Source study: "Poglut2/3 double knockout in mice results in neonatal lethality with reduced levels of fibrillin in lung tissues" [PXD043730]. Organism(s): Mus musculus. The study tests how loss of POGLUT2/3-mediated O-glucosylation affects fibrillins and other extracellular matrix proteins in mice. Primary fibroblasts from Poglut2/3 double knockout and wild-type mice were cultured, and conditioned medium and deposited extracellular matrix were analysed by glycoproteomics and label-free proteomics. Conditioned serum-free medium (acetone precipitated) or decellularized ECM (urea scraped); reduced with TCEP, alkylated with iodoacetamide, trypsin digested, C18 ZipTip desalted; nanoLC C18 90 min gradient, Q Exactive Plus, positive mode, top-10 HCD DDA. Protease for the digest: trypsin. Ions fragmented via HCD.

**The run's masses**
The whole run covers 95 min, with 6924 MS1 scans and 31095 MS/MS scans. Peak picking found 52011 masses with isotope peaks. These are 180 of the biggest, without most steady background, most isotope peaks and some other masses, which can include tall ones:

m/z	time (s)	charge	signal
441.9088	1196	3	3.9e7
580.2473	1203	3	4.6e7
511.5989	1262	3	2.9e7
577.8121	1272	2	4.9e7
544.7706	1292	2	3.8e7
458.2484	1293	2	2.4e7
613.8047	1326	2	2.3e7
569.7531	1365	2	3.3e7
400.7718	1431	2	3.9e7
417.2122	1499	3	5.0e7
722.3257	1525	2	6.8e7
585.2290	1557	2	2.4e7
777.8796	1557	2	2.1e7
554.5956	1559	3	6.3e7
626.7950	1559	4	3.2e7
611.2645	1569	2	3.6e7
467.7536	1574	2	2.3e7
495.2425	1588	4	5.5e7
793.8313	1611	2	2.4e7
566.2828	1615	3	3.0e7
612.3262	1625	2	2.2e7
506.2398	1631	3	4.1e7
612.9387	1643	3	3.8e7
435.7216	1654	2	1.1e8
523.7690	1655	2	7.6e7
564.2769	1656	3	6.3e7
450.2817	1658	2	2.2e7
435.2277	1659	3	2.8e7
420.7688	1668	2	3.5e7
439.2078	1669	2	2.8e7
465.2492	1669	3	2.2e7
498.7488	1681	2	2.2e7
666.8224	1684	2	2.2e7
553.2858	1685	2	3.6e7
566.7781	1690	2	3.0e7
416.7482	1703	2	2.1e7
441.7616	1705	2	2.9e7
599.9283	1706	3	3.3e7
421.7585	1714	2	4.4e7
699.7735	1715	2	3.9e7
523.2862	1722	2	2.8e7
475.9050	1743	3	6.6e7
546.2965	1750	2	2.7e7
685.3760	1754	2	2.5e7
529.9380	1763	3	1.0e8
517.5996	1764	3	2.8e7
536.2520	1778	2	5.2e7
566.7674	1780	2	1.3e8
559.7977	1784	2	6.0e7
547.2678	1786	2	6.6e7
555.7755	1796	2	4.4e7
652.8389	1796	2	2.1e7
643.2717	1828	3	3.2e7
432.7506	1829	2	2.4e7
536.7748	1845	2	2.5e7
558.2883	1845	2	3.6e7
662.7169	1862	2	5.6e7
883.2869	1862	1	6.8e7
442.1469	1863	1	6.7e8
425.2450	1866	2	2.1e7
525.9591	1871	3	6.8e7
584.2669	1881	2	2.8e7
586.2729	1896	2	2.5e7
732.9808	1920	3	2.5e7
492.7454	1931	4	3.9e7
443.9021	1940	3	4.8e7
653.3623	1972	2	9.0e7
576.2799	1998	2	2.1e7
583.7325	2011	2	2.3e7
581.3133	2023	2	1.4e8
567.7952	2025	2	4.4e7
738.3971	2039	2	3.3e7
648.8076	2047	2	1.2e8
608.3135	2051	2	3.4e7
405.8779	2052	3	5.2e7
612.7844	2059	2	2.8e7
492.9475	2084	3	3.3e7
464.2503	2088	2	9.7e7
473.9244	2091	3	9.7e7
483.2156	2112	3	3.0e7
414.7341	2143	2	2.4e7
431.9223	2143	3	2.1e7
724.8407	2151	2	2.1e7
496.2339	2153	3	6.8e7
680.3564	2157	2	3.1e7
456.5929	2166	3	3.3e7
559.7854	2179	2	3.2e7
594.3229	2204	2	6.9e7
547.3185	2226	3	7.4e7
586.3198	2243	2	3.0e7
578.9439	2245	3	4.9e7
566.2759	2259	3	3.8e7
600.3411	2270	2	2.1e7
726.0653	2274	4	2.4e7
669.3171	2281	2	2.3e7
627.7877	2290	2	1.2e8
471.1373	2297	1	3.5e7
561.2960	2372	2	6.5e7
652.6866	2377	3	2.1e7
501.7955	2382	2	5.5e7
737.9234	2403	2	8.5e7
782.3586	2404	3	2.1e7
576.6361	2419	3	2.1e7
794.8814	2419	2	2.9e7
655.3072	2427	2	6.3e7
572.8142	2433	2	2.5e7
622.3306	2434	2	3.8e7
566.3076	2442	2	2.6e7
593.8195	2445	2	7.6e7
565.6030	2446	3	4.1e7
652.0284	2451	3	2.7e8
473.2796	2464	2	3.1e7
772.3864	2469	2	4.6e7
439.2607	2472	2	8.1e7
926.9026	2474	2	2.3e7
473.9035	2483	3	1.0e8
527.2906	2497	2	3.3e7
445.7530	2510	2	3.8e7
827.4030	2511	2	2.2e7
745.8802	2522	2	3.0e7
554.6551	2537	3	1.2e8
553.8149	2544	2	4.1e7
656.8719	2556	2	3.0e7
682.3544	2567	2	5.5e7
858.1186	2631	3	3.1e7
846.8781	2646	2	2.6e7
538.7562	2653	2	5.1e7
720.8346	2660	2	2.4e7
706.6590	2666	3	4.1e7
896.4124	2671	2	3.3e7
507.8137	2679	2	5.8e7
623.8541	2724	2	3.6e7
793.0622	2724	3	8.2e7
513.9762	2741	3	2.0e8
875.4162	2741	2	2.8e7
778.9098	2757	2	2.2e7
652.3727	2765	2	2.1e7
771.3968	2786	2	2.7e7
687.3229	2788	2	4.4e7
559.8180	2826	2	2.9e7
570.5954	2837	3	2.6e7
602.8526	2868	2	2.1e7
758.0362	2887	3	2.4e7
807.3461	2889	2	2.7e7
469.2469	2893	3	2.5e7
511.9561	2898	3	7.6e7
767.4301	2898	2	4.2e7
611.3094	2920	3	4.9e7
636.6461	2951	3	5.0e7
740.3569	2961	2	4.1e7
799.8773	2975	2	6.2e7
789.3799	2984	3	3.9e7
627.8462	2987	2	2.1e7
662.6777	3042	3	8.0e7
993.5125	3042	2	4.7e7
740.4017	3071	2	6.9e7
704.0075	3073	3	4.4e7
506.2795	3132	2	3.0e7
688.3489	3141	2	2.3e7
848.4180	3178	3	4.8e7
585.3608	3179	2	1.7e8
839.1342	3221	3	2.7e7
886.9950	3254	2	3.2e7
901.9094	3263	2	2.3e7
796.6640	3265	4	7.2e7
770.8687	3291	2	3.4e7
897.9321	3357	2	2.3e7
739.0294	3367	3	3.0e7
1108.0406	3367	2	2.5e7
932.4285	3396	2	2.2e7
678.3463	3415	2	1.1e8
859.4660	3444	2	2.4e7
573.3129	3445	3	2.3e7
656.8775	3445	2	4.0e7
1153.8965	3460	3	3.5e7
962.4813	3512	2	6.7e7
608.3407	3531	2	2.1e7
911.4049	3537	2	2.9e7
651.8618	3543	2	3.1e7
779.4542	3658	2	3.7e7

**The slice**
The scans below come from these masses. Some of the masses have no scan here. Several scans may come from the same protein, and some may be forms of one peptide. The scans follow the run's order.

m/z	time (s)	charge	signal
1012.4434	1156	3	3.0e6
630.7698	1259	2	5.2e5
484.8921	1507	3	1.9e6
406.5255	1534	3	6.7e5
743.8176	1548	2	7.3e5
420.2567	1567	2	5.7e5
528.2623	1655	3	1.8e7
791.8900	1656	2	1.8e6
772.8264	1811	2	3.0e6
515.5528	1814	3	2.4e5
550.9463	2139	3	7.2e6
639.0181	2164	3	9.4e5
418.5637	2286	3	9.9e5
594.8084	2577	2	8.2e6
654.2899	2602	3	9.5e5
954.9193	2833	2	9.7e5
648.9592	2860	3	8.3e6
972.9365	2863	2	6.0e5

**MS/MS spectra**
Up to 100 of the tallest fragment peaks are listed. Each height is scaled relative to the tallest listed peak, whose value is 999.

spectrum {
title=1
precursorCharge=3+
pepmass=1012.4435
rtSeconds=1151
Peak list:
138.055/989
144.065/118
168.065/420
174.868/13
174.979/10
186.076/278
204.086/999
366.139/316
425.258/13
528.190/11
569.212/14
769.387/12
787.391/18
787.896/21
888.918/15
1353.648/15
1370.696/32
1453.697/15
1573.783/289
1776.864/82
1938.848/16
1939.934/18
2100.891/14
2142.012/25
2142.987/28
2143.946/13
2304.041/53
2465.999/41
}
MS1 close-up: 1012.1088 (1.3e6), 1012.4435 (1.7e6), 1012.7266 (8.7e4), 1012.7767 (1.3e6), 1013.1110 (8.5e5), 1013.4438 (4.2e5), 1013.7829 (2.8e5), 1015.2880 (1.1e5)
Peptide: unidentified

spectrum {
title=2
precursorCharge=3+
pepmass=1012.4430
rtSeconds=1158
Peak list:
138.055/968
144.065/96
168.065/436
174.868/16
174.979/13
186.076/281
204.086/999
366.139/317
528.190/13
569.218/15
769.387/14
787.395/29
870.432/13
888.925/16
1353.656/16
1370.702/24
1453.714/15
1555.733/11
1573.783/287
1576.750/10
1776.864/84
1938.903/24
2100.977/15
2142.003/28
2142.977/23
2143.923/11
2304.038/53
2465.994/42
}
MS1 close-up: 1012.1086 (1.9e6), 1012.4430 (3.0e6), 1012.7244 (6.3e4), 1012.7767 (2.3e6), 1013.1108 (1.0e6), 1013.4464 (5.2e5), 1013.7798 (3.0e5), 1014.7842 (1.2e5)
Peptide: unassigned

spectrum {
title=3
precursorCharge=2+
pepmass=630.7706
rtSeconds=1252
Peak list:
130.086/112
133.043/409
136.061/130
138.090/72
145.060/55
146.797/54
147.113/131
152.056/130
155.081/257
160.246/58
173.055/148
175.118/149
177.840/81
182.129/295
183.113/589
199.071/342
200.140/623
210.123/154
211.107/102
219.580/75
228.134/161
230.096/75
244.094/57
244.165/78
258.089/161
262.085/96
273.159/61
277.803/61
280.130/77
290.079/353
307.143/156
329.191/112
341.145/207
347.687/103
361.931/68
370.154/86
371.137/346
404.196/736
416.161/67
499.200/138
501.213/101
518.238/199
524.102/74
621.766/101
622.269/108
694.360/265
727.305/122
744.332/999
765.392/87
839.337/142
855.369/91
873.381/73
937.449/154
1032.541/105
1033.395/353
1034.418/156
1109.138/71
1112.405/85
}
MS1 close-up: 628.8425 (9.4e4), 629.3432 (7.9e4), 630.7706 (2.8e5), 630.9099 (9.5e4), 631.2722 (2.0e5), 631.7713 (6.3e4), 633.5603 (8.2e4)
Peptide: QVC[Carbamidomethyl]EPENPC[Carbamidomethyl]K
Assignment confidence: high
Peaks accounted for: 147.113 [y1], 307.143 [y2], 404.196 [y3], 518.238 [y4], 744.332 [y6], 873.381 [y7], 228.134 [b2], 130.086 [y1-NH3], 501.213 [y4-NH3], 727.305 [y6-NH3], 855.369 [y7-H2O], 210.123 [b2-H2O], 211.107 [b2-NH3], 370.154 [b3-H2O], 371.137 [b3-NH3], 499.200 [b4-H2O], 839.337 [b7-H2O], 200.140 [a2], 621.766 [p-H2O++], 230.096 [int PC[Carbamidomethyl]-CO], 244.094 [int EN], 258.089 [int PC[Carbamidomethyl]], 262.085 [int C[Carbamidomethyl]E-CO], 290.079 [int C[Carbamidomethyl]E], 341.145 [int PEN], 133.043 [imm(C(cam))], 622.269 [p-H2O++ isotope]

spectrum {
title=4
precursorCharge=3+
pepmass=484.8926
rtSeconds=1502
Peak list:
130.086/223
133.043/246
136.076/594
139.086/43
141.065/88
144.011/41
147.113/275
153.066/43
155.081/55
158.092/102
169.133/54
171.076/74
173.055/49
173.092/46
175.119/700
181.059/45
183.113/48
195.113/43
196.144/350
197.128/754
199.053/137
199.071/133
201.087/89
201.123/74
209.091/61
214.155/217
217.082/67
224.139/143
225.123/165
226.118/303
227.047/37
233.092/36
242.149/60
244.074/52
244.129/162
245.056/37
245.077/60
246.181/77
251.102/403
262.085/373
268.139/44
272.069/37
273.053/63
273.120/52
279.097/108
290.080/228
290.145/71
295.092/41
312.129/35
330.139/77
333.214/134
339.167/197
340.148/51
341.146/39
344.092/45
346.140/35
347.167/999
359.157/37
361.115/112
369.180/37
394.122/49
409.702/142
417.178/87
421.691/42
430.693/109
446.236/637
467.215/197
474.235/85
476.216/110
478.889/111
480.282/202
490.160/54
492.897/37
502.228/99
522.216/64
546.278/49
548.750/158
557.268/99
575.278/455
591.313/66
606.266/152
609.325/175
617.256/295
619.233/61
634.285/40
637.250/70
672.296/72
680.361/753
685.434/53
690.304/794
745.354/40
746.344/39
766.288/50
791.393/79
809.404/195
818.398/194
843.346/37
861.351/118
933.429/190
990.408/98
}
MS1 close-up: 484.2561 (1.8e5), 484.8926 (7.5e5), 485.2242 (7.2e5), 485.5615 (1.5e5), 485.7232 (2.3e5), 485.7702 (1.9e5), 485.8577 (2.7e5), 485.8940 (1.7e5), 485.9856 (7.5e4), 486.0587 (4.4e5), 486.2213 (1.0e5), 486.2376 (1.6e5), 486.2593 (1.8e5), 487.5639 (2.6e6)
Peptide: QLDYDKDEVGDR
Assignment confidence: high
Peaks accounted for: 175.119 [y1], 290.145 [y2], 347.167 [y3], 446.236 [y4], 575.278 [y5], 690.304 [y6], 818.398 [y7], 409.702 [y7++], 933.429 [y8], 467.215 [y8++], 548.750 [y9++], 606.266 [y10++], 242.149 [b2], 158.092 [y1-NH3], 273.120 [y2-NH3], 330.139 [y3-NH3], 557.268 [y5-H2O], 672.296 [y6-H2O], 224.139 [b2-H2O], 225.123 [b2-NH3], 339.167 [b3-H2O], 340.148 [b3-NH3], 502.228 [b4-H2O], 617.256 [b5-H2O], 745.354 [b6-H2O], 430.693 [b7-H2O++], 990.408 [b8-NH3], 214.155 [a2], 478.889 [p-H2O+++], 173.055 [int GD], 217.082 [int DE-CO], 244.129 [int DK], 245.077 [int DE], 251.102 [int DY-CO], 279.097 [int DY], 359.157 [int DKD], 394.122 [int DYD], 522.216 [int DYDK], 136.076 [imm(Y)]

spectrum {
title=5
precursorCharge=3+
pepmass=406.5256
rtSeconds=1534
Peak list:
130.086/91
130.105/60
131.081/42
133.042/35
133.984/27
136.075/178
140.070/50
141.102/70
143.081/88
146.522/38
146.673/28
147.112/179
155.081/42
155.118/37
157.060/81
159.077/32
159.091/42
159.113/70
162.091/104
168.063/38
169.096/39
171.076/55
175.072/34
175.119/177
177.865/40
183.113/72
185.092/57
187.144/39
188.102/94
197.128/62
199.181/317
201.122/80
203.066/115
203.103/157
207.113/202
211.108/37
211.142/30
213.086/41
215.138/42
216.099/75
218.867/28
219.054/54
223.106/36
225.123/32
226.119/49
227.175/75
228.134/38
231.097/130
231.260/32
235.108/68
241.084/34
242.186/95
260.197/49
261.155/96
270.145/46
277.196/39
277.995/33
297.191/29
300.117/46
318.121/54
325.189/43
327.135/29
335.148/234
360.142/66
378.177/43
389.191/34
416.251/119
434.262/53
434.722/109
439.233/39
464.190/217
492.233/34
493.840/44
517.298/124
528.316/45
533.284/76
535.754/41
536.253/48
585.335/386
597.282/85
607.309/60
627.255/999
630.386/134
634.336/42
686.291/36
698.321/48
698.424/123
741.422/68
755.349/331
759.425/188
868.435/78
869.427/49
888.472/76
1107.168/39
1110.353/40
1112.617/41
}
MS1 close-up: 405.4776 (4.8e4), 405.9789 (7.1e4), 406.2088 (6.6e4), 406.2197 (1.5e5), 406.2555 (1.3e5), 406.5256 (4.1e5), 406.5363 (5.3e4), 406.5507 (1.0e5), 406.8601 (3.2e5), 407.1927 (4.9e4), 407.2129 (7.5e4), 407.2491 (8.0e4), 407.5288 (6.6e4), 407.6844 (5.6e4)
Peptide: FSDLKYEC[Carbamidomethyl]R
Assignment confidence: high
Peaks accounted for: 175.119 [y1], 335.148 [y2], 464.190 [y3], 627.255 [y4], 755.349 [y5], 378.177 [y5++], 868.435 [y6], 434.722 [y6++], 492.233 [y7++], 535.754 [y8++], 235.108 [b2], 318.121 [y2-NH3], 207.113 [a2], 133.042 [imm(C(cam))], 136.075 [imm(Y)], 536.253 [y8++ isotope]

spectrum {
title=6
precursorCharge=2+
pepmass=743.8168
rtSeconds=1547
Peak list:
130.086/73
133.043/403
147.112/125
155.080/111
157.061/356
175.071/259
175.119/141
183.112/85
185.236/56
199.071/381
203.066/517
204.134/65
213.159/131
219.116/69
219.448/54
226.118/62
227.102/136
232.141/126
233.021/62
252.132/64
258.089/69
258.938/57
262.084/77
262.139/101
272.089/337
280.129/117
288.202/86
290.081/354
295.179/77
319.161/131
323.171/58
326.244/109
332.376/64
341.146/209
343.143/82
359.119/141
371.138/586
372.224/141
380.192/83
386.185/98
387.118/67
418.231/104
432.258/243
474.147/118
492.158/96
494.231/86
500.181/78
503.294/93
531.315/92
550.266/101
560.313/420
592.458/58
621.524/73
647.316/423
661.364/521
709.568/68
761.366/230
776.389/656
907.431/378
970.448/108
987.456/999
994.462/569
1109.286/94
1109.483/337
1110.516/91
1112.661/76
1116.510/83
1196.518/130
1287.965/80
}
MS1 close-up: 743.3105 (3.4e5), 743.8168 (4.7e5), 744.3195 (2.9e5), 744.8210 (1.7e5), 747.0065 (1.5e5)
Peptide: [Gln->pyro-Glu]-QVC[Carbamidomethyl]EPENPC[Carbamidomethyl]KDK
Assignment confidence: high
Peaks accounted for: 147.112 [y1], 262.139 [y2], 550.266 [y4], 647.316 [y5], 761.366 [y6], 987.456 [y8], 494.231 [y8++], 1116.510 [y9], 371.138 [b3], 500.181 [b4], 130.086 [y1-NH3], 372.224 [y3-H2O], 183.112 [a2], 343.143 [a3], 341.146 [int PEN], 386.185 [int PC[Carbamidomethyl]K], 133.043 [imm(C(cam))]

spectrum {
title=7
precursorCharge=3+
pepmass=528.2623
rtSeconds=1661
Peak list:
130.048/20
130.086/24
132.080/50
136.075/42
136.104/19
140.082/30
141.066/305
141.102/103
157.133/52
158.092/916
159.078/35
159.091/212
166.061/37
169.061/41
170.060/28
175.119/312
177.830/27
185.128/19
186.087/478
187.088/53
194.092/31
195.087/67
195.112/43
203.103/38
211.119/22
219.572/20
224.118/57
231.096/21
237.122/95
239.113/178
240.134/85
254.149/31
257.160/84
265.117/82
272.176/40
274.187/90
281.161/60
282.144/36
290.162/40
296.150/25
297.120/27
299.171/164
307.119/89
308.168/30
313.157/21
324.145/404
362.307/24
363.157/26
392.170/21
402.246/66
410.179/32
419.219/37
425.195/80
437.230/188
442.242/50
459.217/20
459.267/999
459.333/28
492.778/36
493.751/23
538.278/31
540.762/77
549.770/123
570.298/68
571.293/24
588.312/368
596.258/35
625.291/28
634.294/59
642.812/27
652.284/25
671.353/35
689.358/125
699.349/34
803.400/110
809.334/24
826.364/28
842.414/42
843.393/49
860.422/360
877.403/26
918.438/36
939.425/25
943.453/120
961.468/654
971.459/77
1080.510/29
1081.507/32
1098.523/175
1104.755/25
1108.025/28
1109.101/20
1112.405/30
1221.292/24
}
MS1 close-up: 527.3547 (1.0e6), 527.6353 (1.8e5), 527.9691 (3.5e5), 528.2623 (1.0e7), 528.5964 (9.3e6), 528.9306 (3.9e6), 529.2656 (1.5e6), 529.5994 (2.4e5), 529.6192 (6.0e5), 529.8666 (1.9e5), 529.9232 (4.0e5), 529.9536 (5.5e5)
Peptide: NALWHTGNTEGQVR
Assignment confidence: high
Peaks accounted for: 175.119 [y1], 274.187 [y2], 402.246 [y3], 459.267 [y4], 588.312 [y5], 689.358 [y6], 803.400 [y7], 860.422 [y8], 961.468 [y9], 1098.523 [y10], 549.770 [y10++], 642.812 [y11++], 699.349 [y12++], 186.087 [b2], 299.171 [b3], 257.160 [y2-NH3], 442.242 [y4-NH3], 570.298 [y5-H2O], 671.353 [y6-H2O], 842.414 [y8-H2O], 843.393 [y8-NH3], 943.453 [y9-H2O], 1080.510 [y10-H2O], 1081.507 [y10-NH3], 540.762 [y10-H2O++], 634.294 [y11-NH3++], 169.061 [b2-NH3], 281.161 [b3-H2O], 282.144 [b3-NH3], 158.092 [a2], 157.133 [int AL-CO], 185.128 [int AL], 203.103 [int TE-CO], 211.119 [int HT-CO], 231.096 [int TE], 239.113 [int HT], 296.150 [int WH-CO], 324.145 [int WH], 410.179 [int HTGN], 425.195 [int WHT], 437.230 [int LWH], 538.278 [int LWHT], 159.091 [imm(W)]

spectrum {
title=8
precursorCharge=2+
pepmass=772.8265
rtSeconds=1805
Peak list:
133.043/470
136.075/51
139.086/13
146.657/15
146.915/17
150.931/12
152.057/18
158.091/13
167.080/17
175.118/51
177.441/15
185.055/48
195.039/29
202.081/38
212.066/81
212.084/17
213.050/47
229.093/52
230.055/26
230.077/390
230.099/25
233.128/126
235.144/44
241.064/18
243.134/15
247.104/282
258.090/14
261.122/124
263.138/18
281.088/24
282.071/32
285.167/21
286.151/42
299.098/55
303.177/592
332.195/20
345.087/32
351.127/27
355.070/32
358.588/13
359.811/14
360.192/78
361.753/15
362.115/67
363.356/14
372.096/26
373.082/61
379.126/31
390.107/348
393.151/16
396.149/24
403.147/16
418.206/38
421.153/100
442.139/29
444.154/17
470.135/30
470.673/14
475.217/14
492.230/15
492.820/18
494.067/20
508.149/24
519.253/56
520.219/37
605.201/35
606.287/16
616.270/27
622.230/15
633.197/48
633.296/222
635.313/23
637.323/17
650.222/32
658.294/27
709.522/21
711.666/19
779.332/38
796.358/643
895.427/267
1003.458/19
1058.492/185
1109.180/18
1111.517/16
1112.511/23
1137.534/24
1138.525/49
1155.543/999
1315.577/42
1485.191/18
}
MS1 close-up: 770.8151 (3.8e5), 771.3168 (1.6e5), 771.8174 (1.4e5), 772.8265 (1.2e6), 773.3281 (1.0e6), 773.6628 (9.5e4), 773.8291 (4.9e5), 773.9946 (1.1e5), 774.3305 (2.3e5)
Peptide: DNC[Carbamidomethyl]PYVYNTDQR
Assignment confidence: high
Peaks accounted for: 175.118 [y1], 303.177 [y2], 418.206 [y3], 519.253 [y4], 633.296 [y5], 796.358 [y6], 895.427 [y7], 1058.492 [y8], 1155.543 [y9], 1315.577 [y10], 658.294 [y10++], 230.077 [b2], 390.107 [b3], 650.222 [b5], 158.091 [y1-NH3], 285.167 [y2-H2O], 286.151 [y2-NH3], 616.270 [y5-NH3], 779.332 [y6-NH3], 1137.534 [y9-H2O], 1138.525 [y9-NH3], 212.066 [b2-H2O], 213.050 [b2-NH3], 372.096 [b3-H2O], 373.082 [b3-NH3], 470.135 [b4-NH3], 633.197 [b5-NH3], 202.081 [a2], 362.115 [a3], 622.230 [a5], 233.128 [int PY-CO], 235.144 [int YV-CO], 258.090 [int C[Carbamidomethyl]P], 261.122 [int PY], 263.138 [int YV], 360.192 [int PYV], 421.153 [int C[Carbamidomethyl]PY], 520.219 [int C[Carbamidomethyl]PYV], 133.043 [imm(C(cam))], 136.075 [imm(Y)]

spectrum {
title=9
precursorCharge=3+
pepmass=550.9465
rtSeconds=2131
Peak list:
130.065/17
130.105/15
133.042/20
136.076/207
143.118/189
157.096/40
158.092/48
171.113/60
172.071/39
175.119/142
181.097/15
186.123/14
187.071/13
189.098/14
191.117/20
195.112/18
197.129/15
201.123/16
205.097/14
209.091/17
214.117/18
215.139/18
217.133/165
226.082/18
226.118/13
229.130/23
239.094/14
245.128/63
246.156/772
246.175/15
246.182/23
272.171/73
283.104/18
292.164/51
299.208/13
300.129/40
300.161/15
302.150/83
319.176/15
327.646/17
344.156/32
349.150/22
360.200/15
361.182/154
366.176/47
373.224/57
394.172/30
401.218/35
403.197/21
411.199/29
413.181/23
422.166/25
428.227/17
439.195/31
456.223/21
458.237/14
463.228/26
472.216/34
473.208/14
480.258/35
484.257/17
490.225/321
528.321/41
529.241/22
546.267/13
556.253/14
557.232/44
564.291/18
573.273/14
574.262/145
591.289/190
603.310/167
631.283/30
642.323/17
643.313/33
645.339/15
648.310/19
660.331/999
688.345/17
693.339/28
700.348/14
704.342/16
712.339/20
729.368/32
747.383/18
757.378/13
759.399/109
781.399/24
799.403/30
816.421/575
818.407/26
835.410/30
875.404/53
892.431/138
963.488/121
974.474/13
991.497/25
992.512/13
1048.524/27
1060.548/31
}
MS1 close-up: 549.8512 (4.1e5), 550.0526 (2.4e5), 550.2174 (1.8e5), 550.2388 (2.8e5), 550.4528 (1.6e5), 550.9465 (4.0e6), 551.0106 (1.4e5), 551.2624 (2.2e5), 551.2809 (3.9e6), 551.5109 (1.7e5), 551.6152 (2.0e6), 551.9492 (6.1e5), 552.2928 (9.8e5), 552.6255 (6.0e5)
Peptide: YKGNQPFGVGLEDAR
Assignment confidence: high
Peaks accounted for: 175.119 [y1], 246.156 [y2], 361.182 [y3], 181.097 [y3++], 490.225 [y4], 603.310 [y5], 660.331 [y6], 759.399 [y7], 816.421 [y8], 963.488 [y9], 1060.548 [y10], 292.164 [b2], 463.228 [b4], 591.289 [b5], 688.345 [b6], 835.410 [b7], 892.431 [b8], 991.497 [b9], 1048.524 [b10], 158.092 [y1-NH3], 229.130 [y2-NH3], 344.156 [y3-NH3], 472.216 [y4-H2O], 642.323 [y6-H2O], 573.273 [b5-H2O], 574.262 [b5-NH3], 875.404 [b8-NH3], 974.474 [b9-NH3], 143.118 [int GL-CO], 157.096 [int GV], 171.113 [int GL], 172.071 [int GN], 186.123 [int KG], 187.071 [int DA], 205.097 [int FG], 214.117 [int GVG], 217.133 [int PF-CO], 226.118 [int QP], 245.128 [int PF], 300.129 [int GNQ], 302.150 [int PFG], 401.218 [int PFGV], 428.227 [int KGNQ], 458.237 [int PFGVG], 136.076 [imm(Y)]

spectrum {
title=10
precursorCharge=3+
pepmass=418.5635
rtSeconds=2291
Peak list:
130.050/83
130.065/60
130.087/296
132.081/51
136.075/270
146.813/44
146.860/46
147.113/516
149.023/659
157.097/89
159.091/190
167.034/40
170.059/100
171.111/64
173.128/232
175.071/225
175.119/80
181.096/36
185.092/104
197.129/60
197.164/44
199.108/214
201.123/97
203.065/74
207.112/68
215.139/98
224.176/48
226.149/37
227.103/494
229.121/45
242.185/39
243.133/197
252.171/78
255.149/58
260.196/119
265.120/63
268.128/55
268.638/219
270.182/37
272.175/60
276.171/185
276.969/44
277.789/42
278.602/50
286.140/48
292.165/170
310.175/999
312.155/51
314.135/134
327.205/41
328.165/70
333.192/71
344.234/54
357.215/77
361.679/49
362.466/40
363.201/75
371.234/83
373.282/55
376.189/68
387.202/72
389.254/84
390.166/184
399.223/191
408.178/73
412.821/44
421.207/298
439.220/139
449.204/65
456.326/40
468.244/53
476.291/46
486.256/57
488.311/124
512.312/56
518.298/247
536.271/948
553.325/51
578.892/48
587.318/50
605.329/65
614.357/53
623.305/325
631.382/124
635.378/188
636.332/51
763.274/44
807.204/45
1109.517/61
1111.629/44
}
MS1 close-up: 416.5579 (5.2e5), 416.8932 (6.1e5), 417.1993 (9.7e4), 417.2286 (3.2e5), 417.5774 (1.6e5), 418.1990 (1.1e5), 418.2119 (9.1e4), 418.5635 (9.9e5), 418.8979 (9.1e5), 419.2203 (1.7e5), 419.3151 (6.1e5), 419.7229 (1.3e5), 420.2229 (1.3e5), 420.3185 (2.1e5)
Peptide: FKIEISPEYK
Assignment confidence: high
Peaks accounted for: 147.113 [y1], 310.175 [y2], 439.220 [y3], 536.271 [y4], 268.638 [y4++], 623.305 [y5], 312.155 [y5++], 276.171 [b2], 389.254 [b3], 518.298 [b4], 631.382 [b5], 130.087 [y1-NH3], 292.165 [y2-H2O], 421.207 [y3-H2O], 614.357 [b5-NH3], 157.097 [int SP-CO], 173.128 [int IS-CO], 185.092 [int SP], 199.108 [int PE-CO], 201.123 [int IS], 215.139 [int IE-CO], 227.103 [int PE], 242.185 [int KI], 243.133 [int IE], 314.135 [int SPE], 390.166 [int PEY], 136.075 [imm(Y)]

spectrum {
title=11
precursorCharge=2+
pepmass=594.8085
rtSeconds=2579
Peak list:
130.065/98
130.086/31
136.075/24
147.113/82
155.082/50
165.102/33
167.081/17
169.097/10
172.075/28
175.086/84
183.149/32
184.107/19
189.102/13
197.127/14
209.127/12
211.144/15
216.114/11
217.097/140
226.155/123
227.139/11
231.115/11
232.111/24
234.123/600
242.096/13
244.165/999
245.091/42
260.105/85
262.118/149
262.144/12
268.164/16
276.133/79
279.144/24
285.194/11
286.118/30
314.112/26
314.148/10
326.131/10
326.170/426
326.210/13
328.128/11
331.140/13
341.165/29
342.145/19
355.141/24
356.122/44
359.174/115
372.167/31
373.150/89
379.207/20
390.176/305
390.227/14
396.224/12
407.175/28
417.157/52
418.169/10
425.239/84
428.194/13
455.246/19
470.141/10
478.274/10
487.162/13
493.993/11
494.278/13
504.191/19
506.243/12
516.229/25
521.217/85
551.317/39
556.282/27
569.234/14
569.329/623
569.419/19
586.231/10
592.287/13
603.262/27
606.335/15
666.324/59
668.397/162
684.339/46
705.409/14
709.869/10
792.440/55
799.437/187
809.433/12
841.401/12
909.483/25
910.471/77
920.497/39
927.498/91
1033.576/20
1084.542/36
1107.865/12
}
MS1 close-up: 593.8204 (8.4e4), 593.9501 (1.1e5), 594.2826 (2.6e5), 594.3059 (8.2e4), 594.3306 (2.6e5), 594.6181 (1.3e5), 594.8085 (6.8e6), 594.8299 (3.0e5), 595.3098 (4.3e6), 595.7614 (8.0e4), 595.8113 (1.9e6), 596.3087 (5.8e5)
Peptide: NFQMVPLDPK
Assignment confidence: high
Peaks accounted for: 147.113 [y1], 244.165 [y2], 569.329 [y5], 668.397 [y6], 799.437 [y7], 927.498 [y8], 262.118 [b2], 390.176 [b3], 521.217 [b4], 130.086 [y1-NH3], 226.155 [y2-H2O], 227.139 [y2-NH3], 455.246 [y4-NH3], 551.317 [y5-H2O], 909.483 [y8-H2O], 910.471 [y8-NH3], 245.091 [b2-NH3], 372.167 [b3-H2O], 373.150 [b3-NH3], 504.191 [b4-NH3], 603.262 [b5-NH3], 234.123 [a2], 183.149 [int PL-CO], 197.127 [int VP], 211.144 [int PL], 231.115 [int MV], 232.111 [int QM-CO], 260.105 [int QM], 276.133 [int FQ], 326.170 [int PLD], 359.174 [int QMV], 407.175 [int FQM], 425.239 [int VPLD], 506.243 [int FQMV]

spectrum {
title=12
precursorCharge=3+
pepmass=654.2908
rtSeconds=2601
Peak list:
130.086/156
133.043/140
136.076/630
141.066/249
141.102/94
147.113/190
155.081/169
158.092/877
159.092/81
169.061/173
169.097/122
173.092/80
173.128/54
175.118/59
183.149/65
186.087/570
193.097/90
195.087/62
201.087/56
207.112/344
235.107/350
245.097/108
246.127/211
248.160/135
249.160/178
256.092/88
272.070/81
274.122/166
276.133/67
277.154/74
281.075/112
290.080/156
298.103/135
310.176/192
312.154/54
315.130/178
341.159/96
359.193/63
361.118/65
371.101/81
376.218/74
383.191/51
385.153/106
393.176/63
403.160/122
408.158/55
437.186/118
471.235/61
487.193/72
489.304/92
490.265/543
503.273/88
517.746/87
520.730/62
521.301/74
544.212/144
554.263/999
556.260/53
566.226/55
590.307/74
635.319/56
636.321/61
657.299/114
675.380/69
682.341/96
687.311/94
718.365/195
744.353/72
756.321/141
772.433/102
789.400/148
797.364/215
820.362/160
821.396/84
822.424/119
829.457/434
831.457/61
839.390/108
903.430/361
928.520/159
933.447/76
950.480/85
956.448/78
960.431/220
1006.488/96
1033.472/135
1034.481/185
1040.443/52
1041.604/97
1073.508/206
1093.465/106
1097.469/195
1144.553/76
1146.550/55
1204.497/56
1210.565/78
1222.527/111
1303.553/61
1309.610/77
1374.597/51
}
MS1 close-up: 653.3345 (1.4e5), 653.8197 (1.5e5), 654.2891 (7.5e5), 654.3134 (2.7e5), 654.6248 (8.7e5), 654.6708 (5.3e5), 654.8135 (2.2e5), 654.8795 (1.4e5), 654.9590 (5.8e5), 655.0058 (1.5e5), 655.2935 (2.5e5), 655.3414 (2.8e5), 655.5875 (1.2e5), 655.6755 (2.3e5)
Peptide: NAEC[Carbamidomethyl]IYLGHFSDPM[Oxidation]YK
Assignment confidence: high
Peaks accounted for: 147.113 [y1], 310.176 [y2], 554.263 [y4], 756.321 [y6], 1040.443 [y8], 520.730 [y8++], 1097.469 [y9], 1210.565 [y10], 687.311 [y11++], 186.087 [b2], 315.130 [b3], 130.086 [y1-NH3], 490.265 [y4-CH4SO], 839.390 [y7-CH4SO], 1033.472 [y9-CH4SO], 1146.550 [y10-CH4SO], 169.061 [b2-NH3], 298.103 [b3-NH3], 158.092 [a2], 361.118 [int AEC[Carbamidomethyl]], 408.158 [int PM[Oxidation]Y], 437.186 [int C[Carbamidomethyl]IY], 471.235 [int YLGH], 487.193 [int HFSD], 566.226 [int EC[Carbamidomethyl]IY], 133.043 [imm(C(cam))], 136.076 [imm(Y)]
Likely co-fragmented peptide: RQFASQANMVGPWIQTK, 3+, precursor 654.67. Ions: 248.160 [y2], 376.218 [y3], 489.304 [y4], 503.273 [b4], 590.307 [b5], 675.380 [y5], 718.365 [b6], 772.433 [y6], 789.400 [b7], 829.457 [y7], 928.520 [y8], 1034.481 [b9]

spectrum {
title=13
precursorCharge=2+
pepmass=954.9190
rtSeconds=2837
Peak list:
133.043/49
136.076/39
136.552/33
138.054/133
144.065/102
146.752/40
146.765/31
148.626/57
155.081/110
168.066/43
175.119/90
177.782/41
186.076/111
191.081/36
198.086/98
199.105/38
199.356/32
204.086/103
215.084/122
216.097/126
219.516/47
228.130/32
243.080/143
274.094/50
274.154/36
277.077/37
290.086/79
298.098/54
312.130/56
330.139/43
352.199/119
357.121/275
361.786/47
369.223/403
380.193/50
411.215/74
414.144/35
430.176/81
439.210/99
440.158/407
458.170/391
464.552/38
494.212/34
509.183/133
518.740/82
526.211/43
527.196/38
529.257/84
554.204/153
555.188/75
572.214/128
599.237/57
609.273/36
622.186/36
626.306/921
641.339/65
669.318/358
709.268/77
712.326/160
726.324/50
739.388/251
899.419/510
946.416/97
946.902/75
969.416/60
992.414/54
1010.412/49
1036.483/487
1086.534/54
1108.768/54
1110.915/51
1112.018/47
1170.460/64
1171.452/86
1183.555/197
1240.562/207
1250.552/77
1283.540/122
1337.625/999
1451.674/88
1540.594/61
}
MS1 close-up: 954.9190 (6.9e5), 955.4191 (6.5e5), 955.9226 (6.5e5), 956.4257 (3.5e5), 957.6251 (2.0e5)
Peptide: C[Pyro-carbamidomethyl]VNTNPGFHC[Carbamidomethyl]LPC[Carbamidomethyl]PPR
Assignment confidence: medium
Peaks accounted for: 175.119 [y1], 369.223 [y3], 529.257 [y4], 626.306 [y5], 739.388 [y6], 899.419 [y7], 1036.483 [y8], 518.740 [y8++], 1183.555 [y9], 1240.562 [y10], 1337.625 [y11], 669.318 [y11++], 1451.674 [y12], 726.324 [y12++], 243.080 [b2], 357.121 [b3], 458.170 [b4], 572.214 [b5], 1010.412 [b9], 1170.460 [b10], 1283.540 [b11], 1540.594 [b13], 352.199 [y3-NH3], 609.273 [y5-NH3], 440.158 [b4-H2O], 554.204 [b5-H2O], 555.188 [b5-NH3], 709.268 [b7-NH3], 992.414 [b9-H2O], 215.084 [a2], 430.176 [a4], 946.416 [p-NH3++], 155.081 [int PG], 198.086 [int NT-H2O], 216.097 [int NT], 298.098 [int HC[Carbamidomethyl]], 312.130 [int NTN-H2O], 330.139 [int NTN], 439.210 [int PGFH], 599.237 [int PGFHC[Carbamidomethyl]], 712.326 [int PGFHC[Carbamidomethyl]L], 133.043 [imm(C(cam))]

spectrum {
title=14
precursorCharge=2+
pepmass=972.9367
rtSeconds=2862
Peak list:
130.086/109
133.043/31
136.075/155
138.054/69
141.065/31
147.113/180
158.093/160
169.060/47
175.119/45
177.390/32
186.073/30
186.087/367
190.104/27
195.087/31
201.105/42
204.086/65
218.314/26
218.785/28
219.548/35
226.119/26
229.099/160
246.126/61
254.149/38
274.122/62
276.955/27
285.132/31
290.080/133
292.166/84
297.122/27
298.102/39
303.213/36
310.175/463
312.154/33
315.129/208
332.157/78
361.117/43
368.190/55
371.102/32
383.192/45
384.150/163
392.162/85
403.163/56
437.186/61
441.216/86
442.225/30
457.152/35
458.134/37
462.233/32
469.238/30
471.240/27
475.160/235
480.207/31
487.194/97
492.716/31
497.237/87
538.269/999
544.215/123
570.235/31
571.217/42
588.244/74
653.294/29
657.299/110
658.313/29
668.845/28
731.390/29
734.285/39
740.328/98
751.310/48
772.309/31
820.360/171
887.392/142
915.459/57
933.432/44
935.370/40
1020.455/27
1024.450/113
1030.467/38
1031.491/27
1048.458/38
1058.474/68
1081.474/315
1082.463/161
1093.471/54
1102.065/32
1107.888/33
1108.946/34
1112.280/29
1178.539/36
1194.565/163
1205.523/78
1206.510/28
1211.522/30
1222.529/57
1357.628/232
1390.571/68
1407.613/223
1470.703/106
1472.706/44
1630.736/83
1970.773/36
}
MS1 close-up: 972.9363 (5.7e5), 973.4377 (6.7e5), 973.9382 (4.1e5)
Relative to scan 12, the neutral mass is about 15.99 Da lighter. Recurring here: scan 12's b2, b3, y1 and y2. Moved by the same mass: that scan's y4 to 538.269, y6 to 740.328, y8 to 1024.450, y9 to 1081.474, y10 to 1194.565.
Peptide: NAEC[Carbamidomethyl]IYLGHFSDPMYK
Assignment confidence: high
Peaks accounted for: 147.113 [y1], 310.175 [y2], 441.216 [y3], 538.269 [y4], 653.294 [y5], 740.328 [y6], 887.392 [y7], 1024.450 [y8], 1081.474 [y9], 1194.565 [y10], 1357.628 [y11], 1470.703 [y12], 1630.736 [y13], 186.087 [b2], 315.129 [b3], 475.160 [b4], 588.244 [b5], 751.310 [b6], 1058.474 [b9], 1205.523 [b10], 1407.613 [b12], 130.086 [y1-NH3], 292.166 [y2-H2O], 169.060 [b2-NH3], 297.122 [b3-H2O], 298.102 [b3-NH3], 457.152 [b4-H2O], 458.134 [b4-NH3], 570.235 [b5-H2O], 571.217 [b5-NH3], 734.285 [b6-NH3], 1390.571 [b12-NH3], 158.093 [a2], 195.087 [int GH], 201.105 [int PM-CO], 229.099 [int PM], 246.126 [int C[Carbamidomethyl]I-CO], 274.122 [int C[Carbamidomethyl]I], 285.132 [int HF], 290.080 [int EC[Carbamidomethyl]], 361.117 [int AEC[Carbamidomethyl]], 392.162 [int PMY], 403.163 [int EC[Carbamidomethyl]I], 437.186 [int C[Carbamidomethyl]IY], 487.194 [int HFSD], 133.043 [imm(C(cam))], 136.075 [imm(Y)]

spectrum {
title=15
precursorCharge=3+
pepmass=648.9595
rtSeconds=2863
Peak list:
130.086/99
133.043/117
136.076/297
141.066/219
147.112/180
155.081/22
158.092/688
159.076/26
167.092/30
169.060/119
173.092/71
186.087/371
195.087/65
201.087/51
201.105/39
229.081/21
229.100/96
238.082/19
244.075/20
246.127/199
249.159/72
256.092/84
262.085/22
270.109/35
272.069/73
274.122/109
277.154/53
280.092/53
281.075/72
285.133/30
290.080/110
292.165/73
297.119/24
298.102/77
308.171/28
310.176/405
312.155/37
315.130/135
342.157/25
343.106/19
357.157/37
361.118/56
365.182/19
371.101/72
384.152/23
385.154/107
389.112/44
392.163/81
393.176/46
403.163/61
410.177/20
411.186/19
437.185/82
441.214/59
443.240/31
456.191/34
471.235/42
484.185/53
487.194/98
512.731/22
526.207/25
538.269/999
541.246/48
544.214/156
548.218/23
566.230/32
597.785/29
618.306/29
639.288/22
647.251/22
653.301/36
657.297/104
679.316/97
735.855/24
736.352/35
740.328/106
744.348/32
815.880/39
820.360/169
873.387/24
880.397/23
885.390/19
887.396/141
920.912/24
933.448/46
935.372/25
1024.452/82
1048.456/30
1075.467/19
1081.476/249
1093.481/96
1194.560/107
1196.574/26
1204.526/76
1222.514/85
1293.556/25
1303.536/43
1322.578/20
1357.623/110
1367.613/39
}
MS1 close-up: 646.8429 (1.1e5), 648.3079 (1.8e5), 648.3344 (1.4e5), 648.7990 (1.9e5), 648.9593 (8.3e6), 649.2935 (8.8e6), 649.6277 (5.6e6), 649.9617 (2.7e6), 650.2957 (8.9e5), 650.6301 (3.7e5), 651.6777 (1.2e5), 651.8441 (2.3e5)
Same neutral mass as scan 14, at another charge and at about the same time. The peaks in common include that scan's y4, y5, y6, y7, y8, y9, y10 and y11.
Peptide: NAEC[Carbamidomethyl]IYLGHFSDPMYK
Assignment confidence: high
Peaks accounted for: 147.112 [y1], 310.176 [y2], 441.214 [y3], 538.269 [y4], 653.301 [y5], 740.328 [y6], 887.396 [y7], 1024.452 [y8], 512.731 [y8++], 1081.476 [y9], 541.246 [y9++], 1194.560 [y10], 597.785 [y10++], 1357.623 [y11], 679.316 [y11++], 735.855 [y12++], 815.880 [y13++], 880.397 [y14++], 186.087 [b2], 315.130 [b3], 130.086 [y1-NH3], 292.165 [y2-H2O], 169.060 [b2-NH3], 297.119 [b3-H2O], 298.102 [b3-NH3], 158.092 [a2], 167.092 [int GH-CO], 173.092 [int AE-CO], 195.087 [int GH], 201.087 [int AE], 201.105 [int PM-CO], 229.100 [int PM], 246.127 [int C[Carbamidomethyl]I-CO], 249.159 [int IY-CO], 262.085 [int EC[Carbamidomethyl]-CO], 272.069 [int EC[Carbamidomethyl]-H2O], 274.122 [int C[Carbamidomethyl]I], 277.154 [int IY], 285.133 [int HF], 290.080 [int EC[Carbamidomethyl]], 308.171 [int LGH], 342.157 [int GHF], 343.106 [int AEC[Carbamidomethyl]-H2O], 361.118 [int AEC[Carbamidomethyl]], 385.154 [int EC[Carbamidomethyl]I-H2O], 392.163 [int PMY], 403.163 [int EC[Carbamidomethyl]I], 437.185 [int C[Carbamidomethyl]IY], 471.235 [int YLGH], 487.194 [int HFSD], 566.230 [int EC[Carbamidomethyl]IY], 133.043 [imm(C(cam))], 136.076 [imm(Y)], 736.352 [y12++ isotope]

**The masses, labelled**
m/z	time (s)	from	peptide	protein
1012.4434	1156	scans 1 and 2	no label	-
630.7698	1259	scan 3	QVC[Carbamidomethyl]EPENPC[Carbamidomethyl]K	Thbs2
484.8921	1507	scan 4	QLDYDKDEVGDR	Thbs2
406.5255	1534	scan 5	FSDLKYEC[Carbamidomethyl]R	Thbs2
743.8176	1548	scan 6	[Gln->pyro-Glu]-QVC[Carbamidomethyl]EPENPC[Carbamidomethyl]KDK	Thbs2
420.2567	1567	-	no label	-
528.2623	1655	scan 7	NALWHTGNTEGQVR	Thbs2
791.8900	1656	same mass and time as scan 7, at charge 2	NALWHTGNTEGQVR	Thbs2
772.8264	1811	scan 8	DNC[Carbamidomethyl]PYVYNTDQR	Thbs2
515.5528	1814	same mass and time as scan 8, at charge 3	DNC[Carbamidomethyl]PYVYNTDQR	Thbs2
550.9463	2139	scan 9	YKGNQPFGVGLEDAR	Thbs2
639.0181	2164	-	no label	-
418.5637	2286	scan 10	FKIEISPEYK	Vcam1
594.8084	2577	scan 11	NFQMVPLDPK	Thbs2
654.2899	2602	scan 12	NAEC[Carbamidomethyl]IYLGHFSDPM[Oxidation]YK	Thbs2
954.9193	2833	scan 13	C[Pyro-carbamidomethyl]VNTNPGFHC[Carbamidomethyl]LPC[Carbamidomethyl]PPR (uncertain)	Thbs2, if the peptide is right
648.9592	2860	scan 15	NAEC[Carbamidomethyl]IYLGHFSDPMYK	Thbs2
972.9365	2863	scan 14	NAEC[Carbamidomethyl]IYLGHFSDPMYK	Thbs2

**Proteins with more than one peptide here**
- Scans 3, 4, 5, 6, 7, 8, 9, 11, 12, 14 and 15: 9 peptides of Thrombospondin-2 (Thbs2, Q03350). These scans cover residues 626-640, 644-655, 662-677, 764-775, 813-824, 961-970, 1080-1093 and 1162-1170 of its 1172 residues. Scan 13 may belong here too.